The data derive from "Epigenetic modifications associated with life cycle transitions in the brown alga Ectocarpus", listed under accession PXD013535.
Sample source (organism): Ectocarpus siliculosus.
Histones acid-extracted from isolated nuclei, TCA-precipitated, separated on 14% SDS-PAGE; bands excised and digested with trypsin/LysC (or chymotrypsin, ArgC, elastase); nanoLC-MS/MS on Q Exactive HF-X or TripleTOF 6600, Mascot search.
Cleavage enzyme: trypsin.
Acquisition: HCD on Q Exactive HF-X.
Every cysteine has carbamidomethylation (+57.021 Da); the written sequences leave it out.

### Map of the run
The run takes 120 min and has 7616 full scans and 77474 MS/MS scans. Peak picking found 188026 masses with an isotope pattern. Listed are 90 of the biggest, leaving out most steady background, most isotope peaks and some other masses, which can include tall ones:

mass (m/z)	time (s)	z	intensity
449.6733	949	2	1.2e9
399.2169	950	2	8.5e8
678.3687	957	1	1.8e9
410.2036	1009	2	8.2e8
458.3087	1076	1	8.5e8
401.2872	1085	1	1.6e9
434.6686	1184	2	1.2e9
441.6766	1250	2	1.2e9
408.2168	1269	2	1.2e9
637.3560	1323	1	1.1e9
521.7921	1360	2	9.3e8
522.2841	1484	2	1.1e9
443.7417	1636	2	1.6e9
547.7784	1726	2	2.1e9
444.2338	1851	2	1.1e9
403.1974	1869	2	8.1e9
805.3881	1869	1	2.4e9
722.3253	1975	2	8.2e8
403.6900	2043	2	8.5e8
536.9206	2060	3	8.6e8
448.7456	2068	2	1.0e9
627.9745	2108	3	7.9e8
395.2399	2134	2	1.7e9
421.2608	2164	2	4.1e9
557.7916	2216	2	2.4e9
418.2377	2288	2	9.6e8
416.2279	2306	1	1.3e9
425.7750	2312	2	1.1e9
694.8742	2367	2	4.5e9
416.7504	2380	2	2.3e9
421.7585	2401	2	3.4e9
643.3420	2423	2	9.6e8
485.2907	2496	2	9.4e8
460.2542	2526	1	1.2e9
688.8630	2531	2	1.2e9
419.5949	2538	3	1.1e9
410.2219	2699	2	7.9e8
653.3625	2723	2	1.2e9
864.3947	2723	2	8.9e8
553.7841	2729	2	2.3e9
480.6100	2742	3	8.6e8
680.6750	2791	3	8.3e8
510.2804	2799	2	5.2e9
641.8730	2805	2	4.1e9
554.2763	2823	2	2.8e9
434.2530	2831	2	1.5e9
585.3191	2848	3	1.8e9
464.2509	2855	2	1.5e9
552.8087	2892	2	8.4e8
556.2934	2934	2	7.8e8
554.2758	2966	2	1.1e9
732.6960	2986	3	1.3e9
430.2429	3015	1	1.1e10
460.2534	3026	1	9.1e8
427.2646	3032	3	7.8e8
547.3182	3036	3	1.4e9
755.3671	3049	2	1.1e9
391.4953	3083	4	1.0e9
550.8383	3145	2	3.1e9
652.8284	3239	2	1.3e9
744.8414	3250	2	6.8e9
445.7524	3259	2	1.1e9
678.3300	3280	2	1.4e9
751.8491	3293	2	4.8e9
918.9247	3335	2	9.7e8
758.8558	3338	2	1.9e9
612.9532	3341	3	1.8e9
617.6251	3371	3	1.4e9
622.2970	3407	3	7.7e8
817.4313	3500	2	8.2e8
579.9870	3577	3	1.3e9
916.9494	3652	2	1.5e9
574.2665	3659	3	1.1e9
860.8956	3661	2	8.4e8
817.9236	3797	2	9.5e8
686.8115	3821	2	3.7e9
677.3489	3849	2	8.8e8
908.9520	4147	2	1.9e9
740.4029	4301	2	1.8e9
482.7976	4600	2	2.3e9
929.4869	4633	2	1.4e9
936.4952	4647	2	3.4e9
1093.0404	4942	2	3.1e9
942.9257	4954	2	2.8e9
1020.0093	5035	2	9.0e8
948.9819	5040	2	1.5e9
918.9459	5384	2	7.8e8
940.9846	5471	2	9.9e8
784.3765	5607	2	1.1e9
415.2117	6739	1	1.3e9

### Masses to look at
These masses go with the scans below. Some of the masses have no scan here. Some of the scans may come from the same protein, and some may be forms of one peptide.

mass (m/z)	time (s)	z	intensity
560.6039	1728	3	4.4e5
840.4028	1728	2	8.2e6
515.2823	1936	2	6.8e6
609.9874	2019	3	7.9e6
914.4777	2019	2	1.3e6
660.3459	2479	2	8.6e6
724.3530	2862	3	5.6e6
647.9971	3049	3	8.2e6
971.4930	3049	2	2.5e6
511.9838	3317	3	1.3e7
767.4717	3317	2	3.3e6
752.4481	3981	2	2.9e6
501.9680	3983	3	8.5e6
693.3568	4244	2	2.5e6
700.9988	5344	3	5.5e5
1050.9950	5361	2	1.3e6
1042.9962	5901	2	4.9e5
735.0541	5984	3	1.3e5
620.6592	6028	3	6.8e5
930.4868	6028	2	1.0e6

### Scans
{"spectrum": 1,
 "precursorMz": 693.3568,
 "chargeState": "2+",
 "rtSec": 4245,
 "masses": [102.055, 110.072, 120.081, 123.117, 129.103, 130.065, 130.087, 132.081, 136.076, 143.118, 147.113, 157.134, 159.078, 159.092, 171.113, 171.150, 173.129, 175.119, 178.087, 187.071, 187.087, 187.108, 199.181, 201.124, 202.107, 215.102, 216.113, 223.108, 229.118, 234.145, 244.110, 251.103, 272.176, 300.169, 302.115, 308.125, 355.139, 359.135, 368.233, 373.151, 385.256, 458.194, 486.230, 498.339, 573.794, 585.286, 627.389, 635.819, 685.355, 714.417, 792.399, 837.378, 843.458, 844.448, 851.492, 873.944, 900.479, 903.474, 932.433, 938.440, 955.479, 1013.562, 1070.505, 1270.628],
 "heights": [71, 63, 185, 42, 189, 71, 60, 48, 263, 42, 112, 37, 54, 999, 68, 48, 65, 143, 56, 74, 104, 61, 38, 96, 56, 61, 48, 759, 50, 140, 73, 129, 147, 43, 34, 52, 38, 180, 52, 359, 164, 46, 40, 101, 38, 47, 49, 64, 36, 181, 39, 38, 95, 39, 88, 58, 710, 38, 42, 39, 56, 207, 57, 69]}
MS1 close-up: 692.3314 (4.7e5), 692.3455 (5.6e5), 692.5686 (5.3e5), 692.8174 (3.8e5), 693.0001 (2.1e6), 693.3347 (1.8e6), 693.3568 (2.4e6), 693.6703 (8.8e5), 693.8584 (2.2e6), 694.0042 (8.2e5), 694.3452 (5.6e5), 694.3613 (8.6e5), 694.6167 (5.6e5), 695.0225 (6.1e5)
Best candidate: GEWLGESELPLR - very high
Protein: serine--tRNA ligase (Esi_0243_0011, D7FT02)
Peak annotations: 102.06 imm E; 143.12 internal LG-CO; 159.08 a2; 159.09 imm W; 171.11 internal LG; 175.12 y1; 187.07 b2; 272.18 internal WL-CO; 300.17 internal WL; 355.14 b3-H2O; 368.23 y3-NH3; 373.15 b3; 385.26 y3; 486.23 b4; 498.34 y4; 714.42 y6; 843.46 y7; 900.48 y8; 1013.56 y9
Likely also present: SYGWDVVTVDGHDLEAVSK, charge 3, m/z 693.00; its peaks: 147.11 y1; 234.15 y2; 251.10 b2; 308.13 b3; 955.48 y9; 1070.51 y10; 1270.63 y12

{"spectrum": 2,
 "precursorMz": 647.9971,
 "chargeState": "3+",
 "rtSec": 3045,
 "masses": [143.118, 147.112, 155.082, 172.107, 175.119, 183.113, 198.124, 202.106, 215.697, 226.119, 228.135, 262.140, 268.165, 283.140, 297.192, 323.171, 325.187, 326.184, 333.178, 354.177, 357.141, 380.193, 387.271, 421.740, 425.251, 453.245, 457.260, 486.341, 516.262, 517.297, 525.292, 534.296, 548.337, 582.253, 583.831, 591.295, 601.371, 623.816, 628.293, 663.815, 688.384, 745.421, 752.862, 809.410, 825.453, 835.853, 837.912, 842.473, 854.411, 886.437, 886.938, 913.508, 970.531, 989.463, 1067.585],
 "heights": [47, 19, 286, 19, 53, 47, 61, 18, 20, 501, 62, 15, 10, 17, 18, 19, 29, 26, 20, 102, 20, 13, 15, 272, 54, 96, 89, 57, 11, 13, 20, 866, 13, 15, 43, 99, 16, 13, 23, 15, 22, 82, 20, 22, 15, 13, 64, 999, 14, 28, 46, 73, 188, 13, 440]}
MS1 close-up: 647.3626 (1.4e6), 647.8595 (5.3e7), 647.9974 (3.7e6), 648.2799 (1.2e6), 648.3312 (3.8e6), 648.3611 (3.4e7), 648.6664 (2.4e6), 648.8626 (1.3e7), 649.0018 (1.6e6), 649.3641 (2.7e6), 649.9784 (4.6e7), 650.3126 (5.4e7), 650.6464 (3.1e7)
Best candidate: GLPGLEEAK(me)GGSEADAIADK - very low; alternatively GLPGLEEAKGGSEAD(me)AIADK - very low; alternatively GLPGLEEAKGGSE(me)ADAIADK - very low
The site of the modification is ambiguous.
Protein: serine--tRNA ligase (Esi_0243_0011, D7FT02), if the peptide is right
Peak annotations (best match): 143.12 a2; 147.11 y1; 262.14 y2; 268.17 b3; 297.19 a4; 325.19 b4; 333.18 y3; 517.30 y5; 591.30 y18³⁺; 623.82 y13²⁺; 752.86 y15²⁺; 809.41 y16²⁺; 837.91 y17²⁺; 886.44 y18²⁺; 886.94 y18²⁺ iso1

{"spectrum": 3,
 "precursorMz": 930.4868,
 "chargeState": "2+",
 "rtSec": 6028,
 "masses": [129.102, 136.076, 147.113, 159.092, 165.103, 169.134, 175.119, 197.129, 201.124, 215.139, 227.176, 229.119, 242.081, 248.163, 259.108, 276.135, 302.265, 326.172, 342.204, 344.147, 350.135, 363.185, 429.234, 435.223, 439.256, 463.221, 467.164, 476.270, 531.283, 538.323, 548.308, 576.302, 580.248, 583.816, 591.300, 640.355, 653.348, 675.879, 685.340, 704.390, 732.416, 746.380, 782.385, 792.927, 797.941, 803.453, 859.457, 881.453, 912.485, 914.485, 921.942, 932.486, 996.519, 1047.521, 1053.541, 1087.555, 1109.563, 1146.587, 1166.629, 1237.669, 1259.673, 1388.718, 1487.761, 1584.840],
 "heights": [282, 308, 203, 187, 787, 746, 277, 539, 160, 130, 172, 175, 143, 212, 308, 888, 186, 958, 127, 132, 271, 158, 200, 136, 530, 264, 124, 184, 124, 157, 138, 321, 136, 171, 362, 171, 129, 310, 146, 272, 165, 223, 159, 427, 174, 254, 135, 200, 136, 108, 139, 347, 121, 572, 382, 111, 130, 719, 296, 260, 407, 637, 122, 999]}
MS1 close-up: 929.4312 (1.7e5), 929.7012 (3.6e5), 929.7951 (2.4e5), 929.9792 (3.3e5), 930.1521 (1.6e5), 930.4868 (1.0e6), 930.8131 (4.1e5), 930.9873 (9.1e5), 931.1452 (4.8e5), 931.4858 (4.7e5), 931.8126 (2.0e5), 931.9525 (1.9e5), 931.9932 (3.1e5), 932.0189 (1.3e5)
Best candidate: FQPVEIVDEVIDLDTK - very high
Protein: serine--tRNA ligase (Esi_0243_0011, D7FT02)
Peak annotations: 129.10 y1-H2O; 147.11 y1; 248.16 y2; 259.11 b2-NH3; 276.14 b2; 326.17 internal PVE; 342.20 internal VEI; 344.15 internal VDE; 363.19 y3; 439.26 internal PVEI; 476.27 y4; 538.32 internal PVEIV; 591.30 y5; 653.35 internal PVEIVD; 704.39 y6; 792.93 y14²⁺; 803.45 y7; 914.49 y8-H2O; 932.49 y8; 1047.52 y9; 1146.59 y10; 1259.67 y11; 1388.72 y12; 1584.84 y14

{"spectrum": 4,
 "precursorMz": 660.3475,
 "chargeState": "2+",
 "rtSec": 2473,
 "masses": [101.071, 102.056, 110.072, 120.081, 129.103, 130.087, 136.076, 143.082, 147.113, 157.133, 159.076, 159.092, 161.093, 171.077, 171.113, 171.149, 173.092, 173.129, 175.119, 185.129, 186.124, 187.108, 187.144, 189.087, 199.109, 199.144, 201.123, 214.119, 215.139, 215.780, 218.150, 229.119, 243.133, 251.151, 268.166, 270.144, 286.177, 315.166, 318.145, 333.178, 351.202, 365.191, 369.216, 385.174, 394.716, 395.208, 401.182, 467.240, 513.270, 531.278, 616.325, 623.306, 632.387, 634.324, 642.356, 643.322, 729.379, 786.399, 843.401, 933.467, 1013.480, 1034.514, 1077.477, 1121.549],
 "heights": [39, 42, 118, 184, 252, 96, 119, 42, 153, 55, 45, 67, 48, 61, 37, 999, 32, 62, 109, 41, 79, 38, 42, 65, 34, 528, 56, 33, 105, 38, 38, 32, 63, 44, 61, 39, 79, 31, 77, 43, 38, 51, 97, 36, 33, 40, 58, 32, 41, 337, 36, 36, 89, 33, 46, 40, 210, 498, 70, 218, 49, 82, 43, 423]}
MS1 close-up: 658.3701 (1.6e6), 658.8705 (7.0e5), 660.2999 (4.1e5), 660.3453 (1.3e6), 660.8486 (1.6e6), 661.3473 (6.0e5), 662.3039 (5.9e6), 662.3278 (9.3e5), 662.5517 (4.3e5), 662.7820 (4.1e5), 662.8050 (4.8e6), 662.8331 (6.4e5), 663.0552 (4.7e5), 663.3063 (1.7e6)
Best candidate: VVSTFGPTPTGEK - very high
Protein: serine--tRNA ligase (Esi_0243_0011, D7FT02)
Peak annotations: 102.06 imm E; 120.08 imm F; 129.10 y1-H2O; 130.09 y1-NH3; 147.11 y1; 159.08 internal TG; 161.09 internal ST-CO; 171.08 internal ST-H2O; 171.11 internal PT-CO; 171.15 a2; 187.11 internal VS; 189.09 internal ST; 199.11 internal PT; 199.14 b2; 268.17 b3-H2O; 286.18 b3; 315.17 y3-H2O; 333.18 y3; 365.19 y7²⁺; 369.22 b4-H2O; 385.17 internal PTGE; 467.24 y9²⁺; 513.27 y5-H2O; 531.28 y5; 729.38 y7; 786.40 y8; 933.47 y9; 1034.51 y10; 1121.55 y11

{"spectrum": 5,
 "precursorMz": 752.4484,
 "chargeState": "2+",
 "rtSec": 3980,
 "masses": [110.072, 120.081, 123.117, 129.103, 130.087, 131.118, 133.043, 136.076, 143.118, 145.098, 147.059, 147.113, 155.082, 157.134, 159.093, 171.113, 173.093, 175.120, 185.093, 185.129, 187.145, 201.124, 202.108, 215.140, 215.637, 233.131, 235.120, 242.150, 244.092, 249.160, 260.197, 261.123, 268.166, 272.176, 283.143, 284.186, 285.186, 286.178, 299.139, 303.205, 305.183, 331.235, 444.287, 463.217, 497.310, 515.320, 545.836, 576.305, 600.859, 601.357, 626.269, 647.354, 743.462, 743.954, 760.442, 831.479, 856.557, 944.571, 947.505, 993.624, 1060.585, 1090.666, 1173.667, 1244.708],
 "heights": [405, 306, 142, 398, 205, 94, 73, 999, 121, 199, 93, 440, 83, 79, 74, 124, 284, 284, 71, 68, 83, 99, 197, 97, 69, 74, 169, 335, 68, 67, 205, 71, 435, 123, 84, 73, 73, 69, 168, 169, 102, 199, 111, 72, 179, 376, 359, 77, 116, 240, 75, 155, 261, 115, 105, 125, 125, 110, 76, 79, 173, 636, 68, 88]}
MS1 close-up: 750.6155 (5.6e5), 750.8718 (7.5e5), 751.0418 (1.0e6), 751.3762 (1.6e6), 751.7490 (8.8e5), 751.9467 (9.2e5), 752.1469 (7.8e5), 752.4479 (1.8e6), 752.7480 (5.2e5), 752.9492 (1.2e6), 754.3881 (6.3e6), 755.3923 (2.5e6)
Best candidate: ATIQPHIDALIALK - very high
Protein: serine--tRNA ligase (Esi_0243_0011, D7FT02)
Peak annotations: 110.07 imm H; 129.10 y1-H2O; 130.09 y1-NH3; 145.10 a2; 147.11 y1; 155.08 b2-H2O; 157.13 internal AL-CO; 173.09 b2; 185.13 internal AL; 187.15 internal TI-CO; 215.14 internal TI; 235.12 internal PH; 242.15 internal IQ; 260.20 y2; 268.17 b3-H2O; 286.18 b3; 331.24 y3; 497.31 y9²⁺; 545.84 y10²⁺; 600.86 y11-H2O²⁺; 601.36 y11-NH3²⁺; 647.35 internal PHIDAL; 743.46 y7; 856.56 y8; 947.51 b9; 993.62 y9; 1060.59 b10; 1090.67 y10; 1173.67 b11; 1244.71 b12

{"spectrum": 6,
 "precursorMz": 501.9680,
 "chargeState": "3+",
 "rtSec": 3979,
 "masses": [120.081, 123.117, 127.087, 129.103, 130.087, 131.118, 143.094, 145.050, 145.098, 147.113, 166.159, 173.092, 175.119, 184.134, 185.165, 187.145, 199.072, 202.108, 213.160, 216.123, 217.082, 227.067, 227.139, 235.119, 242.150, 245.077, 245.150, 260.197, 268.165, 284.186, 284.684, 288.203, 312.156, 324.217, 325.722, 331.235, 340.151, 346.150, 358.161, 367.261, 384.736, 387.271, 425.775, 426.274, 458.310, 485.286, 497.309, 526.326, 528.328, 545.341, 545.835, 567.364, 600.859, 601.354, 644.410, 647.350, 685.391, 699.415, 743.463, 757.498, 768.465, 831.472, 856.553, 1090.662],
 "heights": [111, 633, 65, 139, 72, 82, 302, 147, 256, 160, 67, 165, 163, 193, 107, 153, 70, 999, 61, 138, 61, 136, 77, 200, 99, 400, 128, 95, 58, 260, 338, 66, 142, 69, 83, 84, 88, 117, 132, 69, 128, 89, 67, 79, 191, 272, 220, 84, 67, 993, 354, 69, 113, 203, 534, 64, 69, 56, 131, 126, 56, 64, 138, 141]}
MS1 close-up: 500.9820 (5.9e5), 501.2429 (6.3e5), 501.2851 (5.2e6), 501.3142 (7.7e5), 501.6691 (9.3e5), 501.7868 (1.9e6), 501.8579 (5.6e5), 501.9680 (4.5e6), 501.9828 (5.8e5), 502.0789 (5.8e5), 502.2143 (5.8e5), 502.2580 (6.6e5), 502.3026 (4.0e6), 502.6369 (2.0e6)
The same neutral mass as scan 5, in a different charge state and at about the same time. Shared peaks include scan 5's y1, y2, y3, y7, y8, y9²⁺, y10 and y10²⁺.
Best candidate: ATIQPHIDALIALK - very high
Protein: serine--tRNA ligase (Esi_0243_0011, D7FT02)
Peak annotations: 129.10 y1-H2O; 130.09 y1-NH3; 145.10 a2; 147.11 y1; 173.09 b2; 260.20 y2; 268.17 b3-H2O; 331.24 y3; 497.31 y9²⁺; 545.84 y10²⁺; 600.86 y11-H2O²⁺; 601.35 y11-NH3²⁺; 743.46 y7; 856.55 y8; 1090.66 y10
Likely also present: EDIVSAVLR, charge 2, m/z 501.28; its peaks: 175.12 y1; 245.08 b2; 288.20 y2; 358.16 b3; 387.27 y3; 458.31 y4; 545.34 y5; 644.41 y6; 757.50 y7

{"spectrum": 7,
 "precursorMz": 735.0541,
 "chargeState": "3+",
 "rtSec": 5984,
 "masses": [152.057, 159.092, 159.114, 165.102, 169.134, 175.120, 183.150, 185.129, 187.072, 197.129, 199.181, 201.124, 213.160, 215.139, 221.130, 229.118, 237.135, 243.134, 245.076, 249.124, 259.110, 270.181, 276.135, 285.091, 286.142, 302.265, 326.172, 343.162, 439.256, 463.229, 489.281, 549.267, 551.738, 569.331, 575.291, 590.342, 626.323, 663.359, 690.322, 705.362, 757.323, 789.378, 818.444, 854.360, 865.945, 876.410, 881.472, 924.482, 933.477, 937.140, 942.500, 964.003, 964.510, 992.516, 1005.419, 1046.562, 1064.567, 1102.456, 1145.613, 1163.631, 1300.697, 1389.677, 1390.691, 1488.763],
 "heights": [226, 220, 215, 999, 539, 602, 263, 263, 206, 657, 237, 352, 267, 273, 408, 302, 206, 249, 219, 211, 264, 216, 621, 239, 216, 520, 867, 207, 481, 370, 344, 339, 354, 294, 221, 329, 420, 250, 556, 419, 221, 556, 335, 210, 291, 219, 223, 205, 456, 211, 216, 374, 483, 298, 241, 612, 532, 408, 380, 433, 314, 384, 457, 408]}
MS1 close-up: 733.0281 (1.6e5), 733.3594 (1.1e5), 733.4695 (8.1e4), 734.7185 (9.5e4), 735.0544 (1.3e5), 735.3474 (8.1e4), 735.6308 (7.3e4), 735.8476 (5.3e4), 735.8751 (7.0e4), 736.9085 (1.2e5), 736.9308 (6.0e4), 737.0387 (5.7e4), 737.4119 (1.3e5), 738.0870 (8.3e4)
Best candidate: FQPVEIVDEVIDLDTKWR isolated at M+1 - very high
Protein: serine--tRNA ligase (Esi_0243_0011, D7FT02)
Peak annotations: 159.09 imm W; 175.12 y1; 259.11 b2-NH3; 276.14 b2; 326.17 internal PVE; 489.28 y3; 590.34 y4; 705.36 y5; 818.44 y6; 865.95 y14²⁺; 933.48 y7; 964.00 y16²⁺; 964.51 y16²⁺ iso1; 1046.56 y8; 1145.61 y9; 1389.68 y11; 1390.69 y11 iso1; 1488.76 y12

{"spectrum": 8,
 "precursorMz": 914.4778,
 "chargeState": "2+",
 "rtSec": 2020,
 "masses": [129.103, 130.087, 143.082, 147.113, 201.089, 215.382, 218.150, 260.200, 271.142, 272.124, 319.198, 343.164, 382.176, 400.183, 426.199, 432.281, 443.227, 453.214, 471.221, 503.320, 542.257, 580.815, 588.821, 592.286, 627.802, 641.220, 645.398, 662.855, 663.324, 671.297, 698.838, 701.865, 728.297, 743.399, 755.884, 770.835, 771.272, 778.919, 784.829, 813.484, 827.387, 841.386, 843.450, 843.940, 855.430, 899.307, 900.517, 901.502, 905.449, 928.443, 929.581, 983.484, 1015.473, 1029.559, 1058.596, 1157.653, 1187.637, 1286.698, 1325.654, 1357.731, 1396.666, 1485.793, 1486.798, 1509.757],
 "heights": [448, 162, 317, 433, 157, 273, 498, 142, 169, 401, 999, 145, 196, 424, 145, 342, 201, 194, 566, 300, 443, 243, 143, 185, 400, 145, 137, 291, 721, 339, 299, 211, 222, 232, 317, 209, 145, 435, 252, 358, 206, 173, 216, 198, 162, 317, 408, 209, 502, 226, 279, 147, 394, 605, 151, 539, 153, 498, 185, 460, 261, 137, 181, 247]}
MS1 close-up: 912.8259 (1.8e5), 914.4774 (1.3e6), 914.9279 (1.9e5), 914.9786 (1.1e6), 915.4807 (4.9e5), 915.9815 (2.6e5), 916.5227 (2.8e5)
Best candidate: AAEAGAAEKESPAAAAITAK - very high
Protein: serine--tRNA ligase (Esi_0243_0011, D7FT02)
Peak annotations: 129.10 y1-H2O; 130.09 y1-NH3; 143.08 b2; 147.11 y1; 201.09 internal AE; 218.15 y2; 271.14 internal AGAA; 272.12 b3; 319.20 y3; 343.16 b4; 382.18 b5-H2O; 400.18 b5; 432.28 y4; 443.23 a6; 453.21 b6-H2O; 471.22 b6; 503.32 y5; 542.26 b7; 592.29 b13²⁺; 627.80 b14²⁺; 645.40 y7; 663.32 b15²⁺; 671.30 b8; 698.84 b16²⁺; 743.40 y16²⁺; 778.92 y17²⁺; 813.48 y9; 900.52 y10; 928.44 b10; 1015.47 b11; 1029.56 y11; 1157.65 y12; 1286.70 y13; 1357.73 y14; 1396.67 b16; 1485.79 y16; 1486.80 y16 iso1; 1509.76 b17

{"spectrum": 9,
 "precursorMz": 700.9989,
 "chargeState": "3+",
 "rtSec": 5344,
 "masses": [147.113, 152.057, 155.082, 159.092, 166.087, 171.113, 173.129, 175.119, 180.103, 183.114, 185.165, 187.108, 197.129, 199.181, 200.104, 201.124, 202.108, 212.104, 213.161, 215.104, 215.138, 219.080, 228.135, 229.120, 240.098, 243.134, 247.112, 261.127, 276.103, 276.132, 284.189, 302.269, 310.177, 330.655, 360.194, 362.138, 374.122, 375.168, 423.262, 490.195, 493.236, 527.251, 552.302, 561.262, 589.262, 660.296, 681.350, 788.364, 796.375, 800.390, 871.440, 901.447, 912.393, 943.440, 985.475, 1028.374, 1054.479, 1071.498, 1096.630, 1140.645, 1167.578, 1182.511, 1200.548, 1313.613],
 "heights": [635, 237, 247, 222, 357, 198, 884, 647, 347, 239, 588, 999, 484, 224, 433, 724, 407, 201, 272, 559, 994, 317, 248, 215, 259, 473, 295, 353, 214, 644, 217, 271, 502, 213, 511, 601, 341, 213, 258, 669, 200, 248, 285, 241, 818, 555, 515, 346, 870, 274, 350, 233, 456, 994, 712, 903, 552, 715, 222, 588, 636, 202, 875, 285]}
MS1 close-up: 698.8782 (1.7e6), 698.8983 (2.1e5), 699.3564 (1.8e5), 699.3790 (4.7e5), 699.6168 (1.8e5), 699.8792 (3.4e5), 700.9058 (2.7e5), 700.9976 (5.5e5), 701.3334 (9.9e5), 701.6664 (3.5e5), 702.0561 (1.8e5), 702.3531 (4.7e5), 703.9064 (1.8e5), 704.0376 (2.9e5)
Best candidate: DVM(ox)AGVAQLEQFDEELYK - very high
Protein: serine--tRNA ligase (Esi_0243_0011, D7FT02)
Peak annotations: 147.11 y1; 171.11 internal VA; 187.11 a2; 200.10 internal AQ; 215.10 b2; 215.14 internal LE-CO; 219.08 internal M(ox)A; 228.14 internal AGV; 243.13 internal LE; 247.11 internal VM(ox); 276.10 internal M(ox)AG; 310.18 y2; 362.14 b3; 374.12 internal DEE; 375.17 internal VM(ox)AG; 423.26 y3; 490.20 b5; 527.25 y8-H2O²⁺; 552.30 y4; 589.26 b6; 660.30 b7; 681.35 y5; 788.36 b8; 796.38 y6; 901.45 b9; 943.44 y7; 1054.48 y8-NH3; 1071.50 y8; 1200.55 y9; 1313.61 y10

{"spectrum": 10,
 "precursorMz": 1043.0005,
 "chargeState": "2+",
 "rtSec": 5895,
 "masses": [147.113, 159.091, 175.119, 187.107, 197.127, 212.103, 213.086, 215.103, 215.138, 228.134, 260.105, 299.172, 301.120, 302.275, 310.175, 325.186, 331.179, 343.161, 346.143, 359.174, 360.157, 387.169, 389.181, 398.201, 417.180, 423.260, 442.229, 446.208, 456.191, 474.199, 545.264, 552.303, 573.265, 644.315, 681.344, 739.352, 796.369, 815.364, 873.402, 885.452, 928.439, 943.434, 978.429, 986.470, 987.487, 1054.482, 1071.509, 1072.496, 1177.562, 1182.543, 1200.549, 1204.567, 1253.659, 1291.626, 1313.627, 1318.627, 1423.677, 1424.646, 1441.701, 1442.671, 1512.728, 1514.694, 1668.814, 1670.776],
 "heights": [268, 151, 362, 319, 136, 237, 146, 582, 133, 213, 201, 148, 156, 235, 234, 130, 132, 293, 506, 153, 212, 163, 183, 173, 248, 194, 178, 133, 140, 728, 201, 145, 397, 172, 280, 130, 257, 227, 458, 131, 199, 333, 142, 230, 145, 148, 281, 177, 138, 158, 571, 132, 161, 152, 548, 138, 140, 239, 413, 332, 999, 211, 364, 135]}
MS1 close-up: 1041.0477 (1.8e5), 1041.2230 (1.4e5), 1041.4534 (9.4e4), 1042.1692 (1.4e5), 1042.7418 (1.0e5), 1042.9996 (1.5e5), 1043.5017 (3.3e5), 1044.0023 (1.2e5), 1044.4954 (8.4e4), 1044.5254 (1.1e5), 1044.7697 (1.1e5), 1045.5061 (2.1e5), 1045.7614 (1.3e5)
Relative to scan 9, this peptide measures about 15.99 Da lighter. Shared peaks include that scan's y3, y4, y5, y6, y7, y8, y9 and y10. Moved by the same mass: that scan's b3 to 346.14, b5 to 474.20, b6 to 573.27, b7 to 644.32, b9 to 885.45.
Best candidate: DVMAGVAQLEQFDEELYK - very high
Protein: serine--tRNA ligase (Esi_0243_0011, D7FT02)
Peak annotations: 147.11 y1; 187.11 a2; 215.10 b2; 228.13 internal AGV; 260.11 internal MAG; 299.17 internal VAQ; 310.18 y2; 346.14 b3; 359.17 internal VMAG; 417.18 b4; 423.26 y3; 442.23 internal AQLE; 446.21 a5; 456.19 b5-H2O; 474.20 b5; 552.30 y4; 573.27 b6; 644.32 b7; 681.34 y5; 796.37 y6; 885.45 b9; 943.43 y7; 1054.48 y8-NH3; 1071.51 y8; 1182.54 y9-H2O; 1200.55 y9; 1313.63 y10; 1423.68 y11-H2O; 1424.65 y11-NH3; 1441.70 y11; 1512.73 y12; 1668.81 y14

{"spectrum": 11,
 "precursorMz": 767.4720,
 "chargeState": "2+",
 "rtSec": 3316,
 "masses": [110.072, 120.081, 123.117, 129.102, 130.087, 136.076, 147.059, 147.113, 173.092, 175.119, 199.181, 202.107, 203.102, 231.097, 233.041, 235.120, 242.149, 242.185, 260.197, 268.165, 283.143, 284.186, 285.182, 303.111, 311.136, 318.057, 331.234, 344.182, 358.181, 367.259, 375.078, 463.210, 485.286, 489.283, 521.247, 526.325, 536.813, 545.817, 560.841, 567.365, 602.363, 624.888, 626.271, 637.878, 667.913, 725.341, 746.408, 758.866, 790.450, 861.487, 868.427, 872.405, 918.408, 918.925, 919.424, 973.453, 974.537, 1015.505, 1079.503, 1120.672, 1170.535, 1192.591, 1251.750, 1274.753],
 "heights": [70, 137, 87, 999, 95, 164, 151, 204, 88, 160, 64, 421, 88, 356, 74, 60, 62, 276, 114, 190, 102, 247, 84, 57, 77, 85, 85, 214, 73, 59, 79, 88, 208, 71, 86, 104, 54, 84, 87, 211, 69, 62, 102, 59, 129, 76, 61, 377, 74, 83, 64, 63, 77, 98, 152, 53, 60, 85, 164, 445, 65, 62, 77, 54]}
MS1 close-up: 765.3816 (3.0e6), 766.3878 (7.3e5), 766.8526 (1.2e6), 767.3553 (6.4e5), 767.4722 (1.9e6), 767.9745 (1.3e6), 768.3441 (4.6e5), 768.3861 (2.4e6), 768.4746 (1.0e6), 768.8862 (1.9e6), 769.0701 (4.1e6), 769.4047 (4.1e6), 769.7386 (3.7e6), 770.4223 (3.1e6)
Best candidate: ATLKPHIDTLLALK - very high
Protein: serine--tRNA ligase (Esi_0243_0011, D7FT02)
Peak annotations: 110.07 imm H; 129.10 y1-H2O; 130.09 y1-NH3; 147.11 y1; 173.09 b2; 242.19 y2-H2O; 260.20 y2; 268.17 b3-H2O; 331.23 y3; 536.81 b10-H2O²⁺; 545.82 b10²⁺; 560.84 y10²⁺; 602.36 b11²⁺; 624.89 y11²⁺; 637.88 b12²⁺; 1120.67 y10; 1274.75 b12

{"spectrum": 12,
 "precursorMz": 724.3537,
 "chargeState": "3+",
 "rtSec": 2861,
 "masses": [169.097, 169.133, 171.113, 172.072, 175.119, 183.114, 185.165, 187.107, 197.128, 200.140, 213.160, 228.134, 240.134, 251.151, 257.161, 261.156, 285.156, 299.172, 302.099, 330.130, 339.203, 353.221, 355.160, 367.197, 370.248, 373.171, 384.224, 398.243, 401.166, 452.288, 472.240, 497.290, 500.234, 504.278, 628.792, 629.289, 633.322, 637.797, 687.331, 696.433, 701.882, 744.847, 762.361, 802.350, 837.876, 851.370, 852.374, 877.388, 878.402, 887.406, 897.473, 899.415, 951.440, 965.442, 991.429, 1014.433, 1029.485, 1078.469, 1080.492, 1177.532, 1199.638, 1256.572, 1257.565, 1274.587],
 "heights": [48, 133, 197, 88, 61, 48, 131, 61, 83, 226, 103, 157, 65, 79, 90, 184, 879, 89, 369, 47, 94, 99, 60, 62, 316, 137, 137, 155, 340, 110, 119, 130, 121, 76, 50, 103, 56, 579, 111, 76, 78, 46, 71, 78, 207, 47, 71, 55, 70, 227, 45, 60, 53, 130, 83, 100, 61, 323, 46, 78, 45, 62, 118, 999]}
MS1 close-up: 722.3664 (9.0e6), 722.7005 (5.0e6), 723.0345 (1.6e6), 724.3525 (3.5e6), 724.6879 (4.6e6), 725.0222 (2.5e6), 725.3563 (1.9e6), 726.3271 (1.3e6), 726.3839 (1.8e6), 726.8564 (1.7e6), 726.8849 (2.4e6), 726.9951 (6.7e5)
Best candidate: IGNIVADDVPVSNDEEKDNK - very high
Protein: serine--tRNA ligase (Esi_0243_0011, D7FT02)
Peak annotations: 169.10 internal VS-H2O; 169.13 internal VP-CO; 171.11 b2; 172.07 internal GN; 185.17 internal IV-CO; 187.11 internal VS; 197.13 internal VP; 200.14 internal NI-CO; 213.16 internal IV; 228.13 internal NI; 257.16 a3; 261.16 y2; 285.16 b3; 302.10 internal ADD; 330.13 internal DDV; 370.25 a4; 373.17 y6-NH3²⁺; 384.22 internal GNIV; 398.24 b4; 401.17 internal VADD; 504.28 y4; 628.79 y11-H2O²⁺; 629.29 y11-NH3²⁺; 633.32 y5; 637.80 y11²⁺; 687.33 y12²⁺; 744.85 y13²⁺; 762.36 y6; 837.88 y15²⁺; 877.39 y7; 878.40 y16-H2O²⁺; 887.41 y16²⁺; 897.47 b9; 991.43 y8; 1029.49 y19²⁺; 1078.47 y9; 1177.53 y10; 1256.57 y11-H2O; 1257.57 y11-NH3; 1274.59 y11

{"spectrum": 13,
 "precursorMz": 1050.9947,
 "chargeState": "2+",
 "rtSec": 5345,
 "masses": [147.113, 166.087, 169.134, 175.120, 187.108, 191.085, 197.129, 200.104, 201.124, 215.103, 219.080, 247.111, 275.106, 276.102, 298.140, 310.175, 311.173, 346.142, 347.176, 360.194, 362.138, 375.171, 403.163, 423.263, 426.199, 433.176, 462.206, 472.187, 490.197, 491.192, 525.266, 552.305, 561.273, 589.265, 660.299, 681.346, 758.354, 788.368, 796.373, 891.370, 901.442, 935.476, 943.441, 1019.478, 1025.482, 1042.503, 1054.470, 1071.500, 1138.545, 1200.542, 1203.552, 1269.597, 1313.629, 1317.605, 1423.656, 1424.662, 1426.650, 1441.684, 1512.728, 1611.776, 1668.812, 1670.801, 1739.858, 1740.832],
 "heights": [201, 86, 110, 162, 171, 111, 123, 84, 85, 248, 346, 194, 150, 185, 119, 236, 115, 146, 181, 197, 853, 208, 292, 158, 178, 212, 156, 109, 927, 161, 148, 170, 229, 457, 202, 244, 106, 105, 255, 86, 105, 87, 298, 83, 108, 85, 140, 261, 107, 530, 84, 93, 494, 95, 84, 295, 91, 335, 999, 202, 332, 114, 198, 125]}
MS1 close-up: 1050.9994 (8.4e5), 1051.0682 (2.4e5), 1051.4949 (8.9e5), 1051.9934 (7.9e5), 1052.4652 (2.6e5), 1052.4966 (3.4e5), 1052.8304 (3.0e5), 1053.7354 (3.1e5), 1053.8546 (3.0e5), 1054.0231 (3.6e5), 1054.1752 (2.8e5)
Same neutral mass as scan 9, at another charge and at about the same time. Recurring here: that scan's y3, y4, y5, y6, y7, y8, y9 and y10.
Best candidate: DVM(ox)AGVAQLEQFDEELYK - very high
Protein: serine--tRNA ligase (Esi_0243_0011, D7FT02)
Peak annotations: 147.11 y1; 187.11 a2; 191.09 internal M(ox)A-CO; 200.10 internal AQ; 215.10 b2; 219.08 internal M(ox)A; 247.11 internal VM(ox); 276.10 internal M(ox)AG; 298.14 b3-CH4SO; 310.18 y2; 362.14 b3; 375.17 internal VM(ox)AG; 423.26 y3; 426.20 b5-CH4SO; 433.18 b4; 462.21 a5; 472.19 b5-H2O; 490.20 b5; 525.27 b6-CH4SO; 552.31 y4; 561.27 a6; 589.27 b6; 660.30 b7; 681.35 y5; 788.37 b8; 796.37 y6; 901.44 b9; 943.44 y7; 1054.47 y8-NH3; 1071.50 y8; 1200.54 y9; 1313.63 y10; 1424.66 y11-NH3; 1441.68 y11; 1512.73 y12; 1668.81 y14; 1739.86 y15

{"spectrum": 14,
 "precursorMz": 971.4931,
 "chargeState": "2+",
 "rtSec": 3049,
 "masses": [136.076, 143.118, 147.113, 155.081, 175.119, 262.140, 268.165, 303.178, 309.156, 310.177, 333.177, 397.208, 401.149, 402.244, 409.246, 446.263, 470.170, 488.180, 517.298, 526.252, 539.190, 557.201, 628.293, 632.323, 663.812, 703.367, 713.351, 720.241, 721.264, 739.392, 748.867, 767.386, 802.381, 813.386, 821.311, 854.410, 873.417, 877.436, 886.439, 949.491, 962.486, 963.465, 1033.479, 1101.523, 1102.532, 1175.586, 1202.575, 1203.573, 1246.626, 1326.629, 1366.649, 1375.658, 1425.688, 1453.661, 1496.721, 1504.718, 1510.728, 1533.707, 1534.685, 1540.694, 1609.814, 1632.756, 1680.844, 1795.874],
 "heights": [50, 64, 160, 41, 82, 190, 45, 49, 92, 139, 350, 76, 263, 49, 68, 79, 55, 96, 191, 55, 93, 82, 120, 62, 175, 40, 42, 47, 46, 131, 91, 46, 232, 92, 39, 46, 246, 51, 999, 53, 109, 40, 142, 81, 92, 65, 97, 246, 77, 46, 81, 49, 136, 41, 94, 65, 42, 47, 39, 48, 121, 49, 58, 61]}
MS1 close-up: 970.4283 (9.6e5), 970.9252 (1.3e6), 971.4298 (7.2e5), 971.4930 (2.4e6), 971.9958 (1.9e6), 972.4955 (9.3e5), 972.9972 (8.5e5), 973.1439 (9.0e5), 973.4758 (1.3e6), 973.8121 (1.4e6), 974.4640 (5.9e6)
Best candidate: GLPGLEEAK(me)GGSEADAIADK - high
Protein: serine--tRNA ligase (Esi_0243_0011, D7FT02)
Peak annotations: 143.12 a2; 147.11 y1; 155.08 internal PG; 262.14 y2; 268.17 b3; 333.18 y3; 397.21 internal PGLE; 446.26 y4; 517.30 y5; 526.25 internal PGLEE; 632.32 y6; 703.37 y7; 713.35 b15²⁺; 748.87 b16²⁺; 767.39 b8; 877.44 y18-H2O²⁺; 886.44 y18²⁺; 949.49 b10-NH3; 962.49 p-H2O²⁺; 1033.48 y11; 1175.59 y12; 1246.63 y13; 1375.66 y14; 1425.69 b15; 1496.72 b16; 1504.72 y15; 1609.81 b17; 1680.84 b18; 1795.87 b19

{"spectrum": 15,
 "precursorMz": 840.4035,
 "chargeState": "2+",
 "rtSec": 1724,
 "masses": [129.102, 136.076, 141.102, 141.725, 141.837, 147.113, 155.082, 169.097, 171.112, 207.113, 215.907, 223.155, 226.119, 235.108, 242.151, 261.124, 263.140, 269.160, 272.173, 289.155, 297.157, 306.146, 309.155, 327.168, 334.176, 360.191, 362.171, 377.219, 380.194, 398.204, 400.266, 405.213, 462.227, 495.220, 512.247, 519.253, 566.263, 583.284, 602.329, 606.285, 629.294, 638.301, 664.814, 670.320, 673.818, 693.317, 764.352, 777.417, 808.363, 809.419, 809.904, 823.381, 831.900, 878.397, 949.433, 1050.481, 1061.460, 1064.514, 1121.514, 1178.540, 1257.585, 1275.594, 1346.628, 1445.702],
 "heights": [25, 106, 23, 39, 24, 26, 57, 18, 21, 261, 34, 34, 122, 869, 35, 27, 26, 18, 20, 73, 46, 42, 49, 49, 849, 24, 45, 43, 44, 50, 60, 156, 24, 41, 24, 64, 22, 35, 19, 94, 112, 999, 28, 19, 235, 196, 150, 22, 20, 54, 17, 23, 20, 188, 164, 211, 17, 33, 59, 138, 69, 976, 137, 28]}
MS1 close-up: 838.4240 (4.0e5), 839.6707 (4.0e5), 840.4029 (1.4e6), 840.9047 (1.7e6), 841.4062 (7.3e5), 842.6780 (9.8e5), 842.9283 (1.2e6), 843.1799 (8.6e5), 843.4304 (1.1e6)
Best candidate: AYVAPGATANASSGGGGGSK - very high
Protein: serine--tRNA ligase (Esi_0243_0011, D7FT02)
Peak annotations: 129.10 y1-H2O; 136.08 imm Y; 141.10 internal AP-CO; 147.11 y1; 155.08 internal PG; 169.10 internal AP; 171.11 internal VA; 207.11 a2; 226.12 internal APG; 235.11 b2; 263.14 internal YV; 297.16 internal APGA; 327.17 internal PGAT; 334.18 b3; 377.22 a4; 398.20 internal PGATA; 405.21 b4; 462.23 y6; 512.25 internal PGATAN; 519.25 y7; 606.29 y8; 629.29 y16-H2O²⁺; 638.30 y16²⁺; 664.81 y17-H2O²⁺; 673.82 y17²⁺; 693.32 y9; 764.35 y10; 878.40 y11; 949.43 y12; 1050.48 y13; 1121.51 y14; 1178.54 y15; 1257.59 b15-H2O; 1275.59 b15; 1346.63 y17; 1445.70 y18

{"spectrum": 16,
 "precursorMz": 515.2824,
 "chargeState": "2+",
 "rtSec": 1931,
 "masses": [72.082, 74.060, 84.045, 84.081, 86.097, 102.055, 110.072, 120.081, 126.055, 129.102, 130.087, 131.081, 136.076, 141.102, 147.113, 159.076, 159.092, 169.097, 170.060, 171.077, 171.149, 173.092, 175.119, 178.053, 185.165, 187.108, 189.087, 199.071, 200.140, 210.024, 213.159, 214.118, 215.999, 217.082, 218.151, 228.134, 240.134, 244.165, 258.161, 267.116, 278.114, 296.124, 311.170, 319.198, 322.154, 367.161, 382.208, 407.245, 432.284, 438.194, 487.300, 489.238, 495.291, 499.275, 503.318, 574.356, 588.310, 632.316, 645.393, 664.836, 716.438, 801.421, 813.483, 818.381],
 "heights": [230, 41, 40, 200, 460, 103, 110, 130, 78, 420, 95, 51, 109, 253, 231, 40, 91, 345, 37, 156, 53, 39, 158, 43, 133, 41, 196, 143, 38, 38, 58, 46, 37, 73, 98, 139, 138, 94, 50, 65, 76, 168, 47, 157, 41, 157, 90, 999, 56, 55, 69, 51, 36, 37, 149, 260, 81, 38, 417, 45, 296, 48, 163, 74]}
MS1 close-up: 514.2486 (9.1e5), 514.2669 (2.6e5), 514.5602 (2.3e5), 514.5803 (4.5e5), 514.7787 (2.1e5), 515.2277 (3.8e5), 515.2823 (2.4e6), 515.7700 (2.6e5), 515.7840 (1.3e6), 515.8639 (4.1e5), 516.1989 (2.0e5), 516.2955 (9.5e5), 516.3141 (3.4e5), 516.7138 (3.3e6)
Relative to scan 8, the neutral mass is about 798.39 Da lighter. Recurring here: that scan's y1, y2, y3, y4, y5, y7 and y9. Shifted by that mass: scan 8's b11 to 217.08 (b2 here).
Best candidate: ESPAAAAITAK - very high
Protein: serine--tRNA ligase (Esi_0243_0011, D7FT02)
Peak annotations: 74.06 imm T; 84.05 imm E-H2O; 84.08 imm K-NH3; 86.10 imm L/I; 102.06 a1; 129.10 y1-H2O; 130.09 y1-NH3; 141.10 internal PA-CO; 147.11 y1; 169.10 internal PA; 173.09 internal TA; 189.09 a2; 199.07 b2-H2O; 200.14 y2-H2O; 214.12 internal AAA; 217.08 b2; 218.15 y2; 240.13 internal PAA; 296.12 b3-H2O; 311.17 internal PAAA; 319.20 y3; 367.16 b4-H2O; 382.21 internal PAAAA; 407.25 y9²⁺; 432.28 y4; 438.19 b5-H2O; 495.29 internal PAAAAI; 503.32 y5; 574.36 y6; 645.39 y7; 813.48 y9

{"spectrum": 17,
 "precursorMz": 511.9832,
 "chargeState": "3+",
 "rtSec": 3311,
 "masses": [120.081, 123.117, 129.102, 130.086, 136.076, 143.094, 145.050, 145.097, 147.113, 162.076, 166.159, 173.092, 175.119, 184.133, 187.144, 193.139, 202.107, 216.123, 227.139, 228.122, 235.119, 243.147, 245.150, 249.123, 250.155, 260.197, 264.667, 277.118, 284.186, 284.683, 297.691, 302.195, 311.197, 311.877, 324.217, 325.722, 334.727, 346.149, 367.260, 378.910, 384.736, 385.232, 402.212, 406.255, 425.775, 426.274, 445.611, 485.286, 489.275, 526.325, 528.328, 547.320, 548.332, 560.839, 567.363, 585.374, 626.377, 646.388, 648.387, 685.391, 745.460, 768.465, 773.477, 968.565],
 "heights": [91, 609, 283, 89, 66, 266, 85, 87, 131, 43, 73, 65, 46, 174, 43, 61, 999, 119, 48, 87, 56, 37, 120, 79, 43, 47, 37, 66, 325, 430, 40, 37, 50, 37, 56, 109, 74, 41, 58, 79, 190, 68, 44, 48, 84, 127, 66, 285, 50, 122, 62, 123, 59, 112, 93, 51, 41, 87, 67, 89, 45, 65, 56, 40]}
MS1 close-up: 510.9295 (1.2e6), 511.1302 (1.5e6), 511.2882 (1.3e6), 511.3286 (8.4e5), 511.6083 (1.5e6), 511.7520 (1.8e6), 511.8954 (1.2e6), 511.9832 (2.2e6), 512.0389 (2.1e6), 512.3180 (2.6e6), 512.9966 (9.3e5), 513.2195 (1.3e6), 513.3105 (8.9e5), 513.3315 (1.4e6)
The same neutral mass as scan 11, at another charge and at about the same time. Recurring here: scan 11's b2, y1, y2 and y10²⁺.
Best candidate: ATLKPHIDTLLALK - high
Protein: serine--tRNA ligase (Esi_0243_0011, D7FT02)
Peak annotations: 129.10 y1-H2O; 130.09 y1-NH3; 145.10 a2; 147.11 y1; 173.09 b2; 260.20 y2; 489.28 b9²⁺; 560.84 y10²⁺; 648.39 b6; 773.48 y7

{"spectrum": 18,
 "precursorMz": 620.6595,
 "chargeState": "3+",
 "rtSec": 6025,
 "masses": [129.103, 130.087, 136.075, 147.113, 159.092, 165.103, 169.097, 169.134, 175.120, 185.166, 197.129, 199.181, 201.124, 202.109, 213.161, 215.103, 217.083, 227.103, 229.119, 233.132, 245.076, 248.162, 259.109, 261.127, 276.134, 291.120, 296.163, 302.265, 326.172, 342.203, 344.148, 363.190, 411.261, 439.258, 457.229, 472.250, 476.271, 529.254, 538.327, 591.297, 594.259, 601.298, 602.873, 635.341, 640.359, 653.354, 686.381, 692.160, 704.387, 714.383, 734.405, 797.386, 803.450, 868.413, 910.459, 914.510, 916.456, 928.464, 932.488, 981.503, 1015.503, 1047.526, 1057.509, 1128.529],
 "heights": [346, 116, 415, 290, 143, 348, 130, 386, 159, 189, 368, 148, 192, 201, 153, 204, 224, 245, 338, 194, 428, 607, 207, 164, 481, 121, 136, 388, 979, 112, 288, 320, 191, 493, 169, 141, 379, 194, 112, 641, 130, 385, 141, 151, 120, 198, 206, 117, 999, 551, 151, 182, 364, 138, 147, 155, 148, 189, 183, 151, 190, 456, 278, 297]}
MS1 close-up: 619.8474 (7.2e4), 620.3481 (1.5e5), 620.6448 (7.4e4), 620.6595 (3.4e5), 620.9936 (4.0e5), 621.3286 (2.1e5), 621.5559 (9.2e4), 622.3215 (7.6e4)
The same neutral mass as scan 3, at another charge and at about the same time. Recurring here: scan 3's y2, y3, y4, y5, y6, y7, y8 and y9.
Best candidate: FQPVEIVDEVIDLDTK - very high
Protein: serine--tRNA ligase (Esi_0243_0011, D7FT02)
Peak annotations: 129.10 y1-H2O; 130.09 y1-NH3; 147.11 y1; 248.16 y2; 259.11 b2-NH3; 276.13 b2; 326.17 internal PVE; 342.20 internal VEI; 344.15 internal VDE; 363.19 y3; 439.26 internal PVEI; 457.23 internal EIVD; 472.25 b4; 476.27 y4; 538.33 internal PVEIV; 591.30 y5; 601.30 b5; 653.35 internal PVEIVD; 686.38 y6-H2O; 704.39 y6; 714.38 b6; 803.45 y7; 910.46 b8-H2O; 928.46 b8; 932.49 y8; 1047.53 y9; 1057.51 b9

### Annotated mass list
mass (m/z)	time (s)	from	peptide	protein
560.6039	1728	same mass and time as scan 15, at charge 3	AYVAPGATANASSGGGGGSK	serine--tRNA ligase (D7FT02)
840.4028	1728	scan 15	AYVAPGATANASSGGGGGSK	serine--tRNA ligase (D7FT02)
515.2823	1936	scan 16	ESPAAAAITAK	serine--tRNA ligase (D7FT02)
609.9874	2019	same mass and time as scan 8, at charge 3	AAEAGAAEKESPAAAAITAK	serine--tRNA ligase (D7FT02)
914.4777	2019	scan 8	AAEAGAAEKESPAAAAITAK	serine--tRNA ligase (D7FT02)
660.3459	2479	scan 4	VVSTFGPTPTGEK	serine--tRNA ligase (D7FT02)
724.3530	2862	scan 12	IGNIVADDVPVSNDEEKDNK	serine--tRNA ligase (D7FT02)
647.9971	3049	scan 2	GLPGLEEAK(me)GGSEADAIADK (only a guess)	serine--tRNA ligase (D7FT02), if the peptide is right
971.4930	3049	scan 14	GLPGLEEAK(me)GGSEADAIADK	serine--tRNA ligase (D7FT02)
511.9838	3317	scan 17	ATLKPHIDTLLALK	serine--tRNA ligase (D7FT02)
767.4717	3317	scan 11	ATLKPHIDTLLALK	serine--tRNA ligase (D7FT02)
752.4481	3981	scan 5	ATIQPHIDALIALK	serine--tRNA ligase (D7FT02)
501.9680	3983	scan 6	ATIQPHIDALIALK	serine--tRNA ligase (D7FT02)
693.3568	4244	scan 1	GEWLGESELPLR	serine--tRNA ligase (D7FT02)
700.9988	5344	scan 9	DVM(ox)AGVAQLEQFDEELYK	serine--tRNA ligase (D7FT02)
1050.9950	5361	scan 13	DVM(ox)AGVAQLEQFDEELYK	serine--tRNA ligase (D7FT02)
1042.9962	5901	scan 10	DVMAGVAQLEQFDEELYK	serine--tRNA ligase (D7FT02)
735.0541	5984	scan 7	FQPVEIVDEVIDLDTKWR isolated at M+1	serine--tRNA ligase (D7FT02)
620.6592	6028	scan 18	FQPVEIVDEVIDLDTK	serine--tRNA ligase (D7FT02)
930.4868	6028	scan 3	FQPVEIVDEVIDLDTK	serine--tRNA ligase (D7FT02)

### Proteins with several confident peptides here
- Scans 1, 3, 4, 5, 6, 7, 8, 9, 10, 11, 12, 13, 14, 15, 16, 17 and 18: 12 peptides of serine--tRNA ligase (Esi_0243_0011, D7FT02). These scans cover residues 23-40, 105-137, 203-220, 245-256, 485-504, 523-536, 566-585, 604-617 and 627-646 of its 689 residues. Scan 2 may belong here too.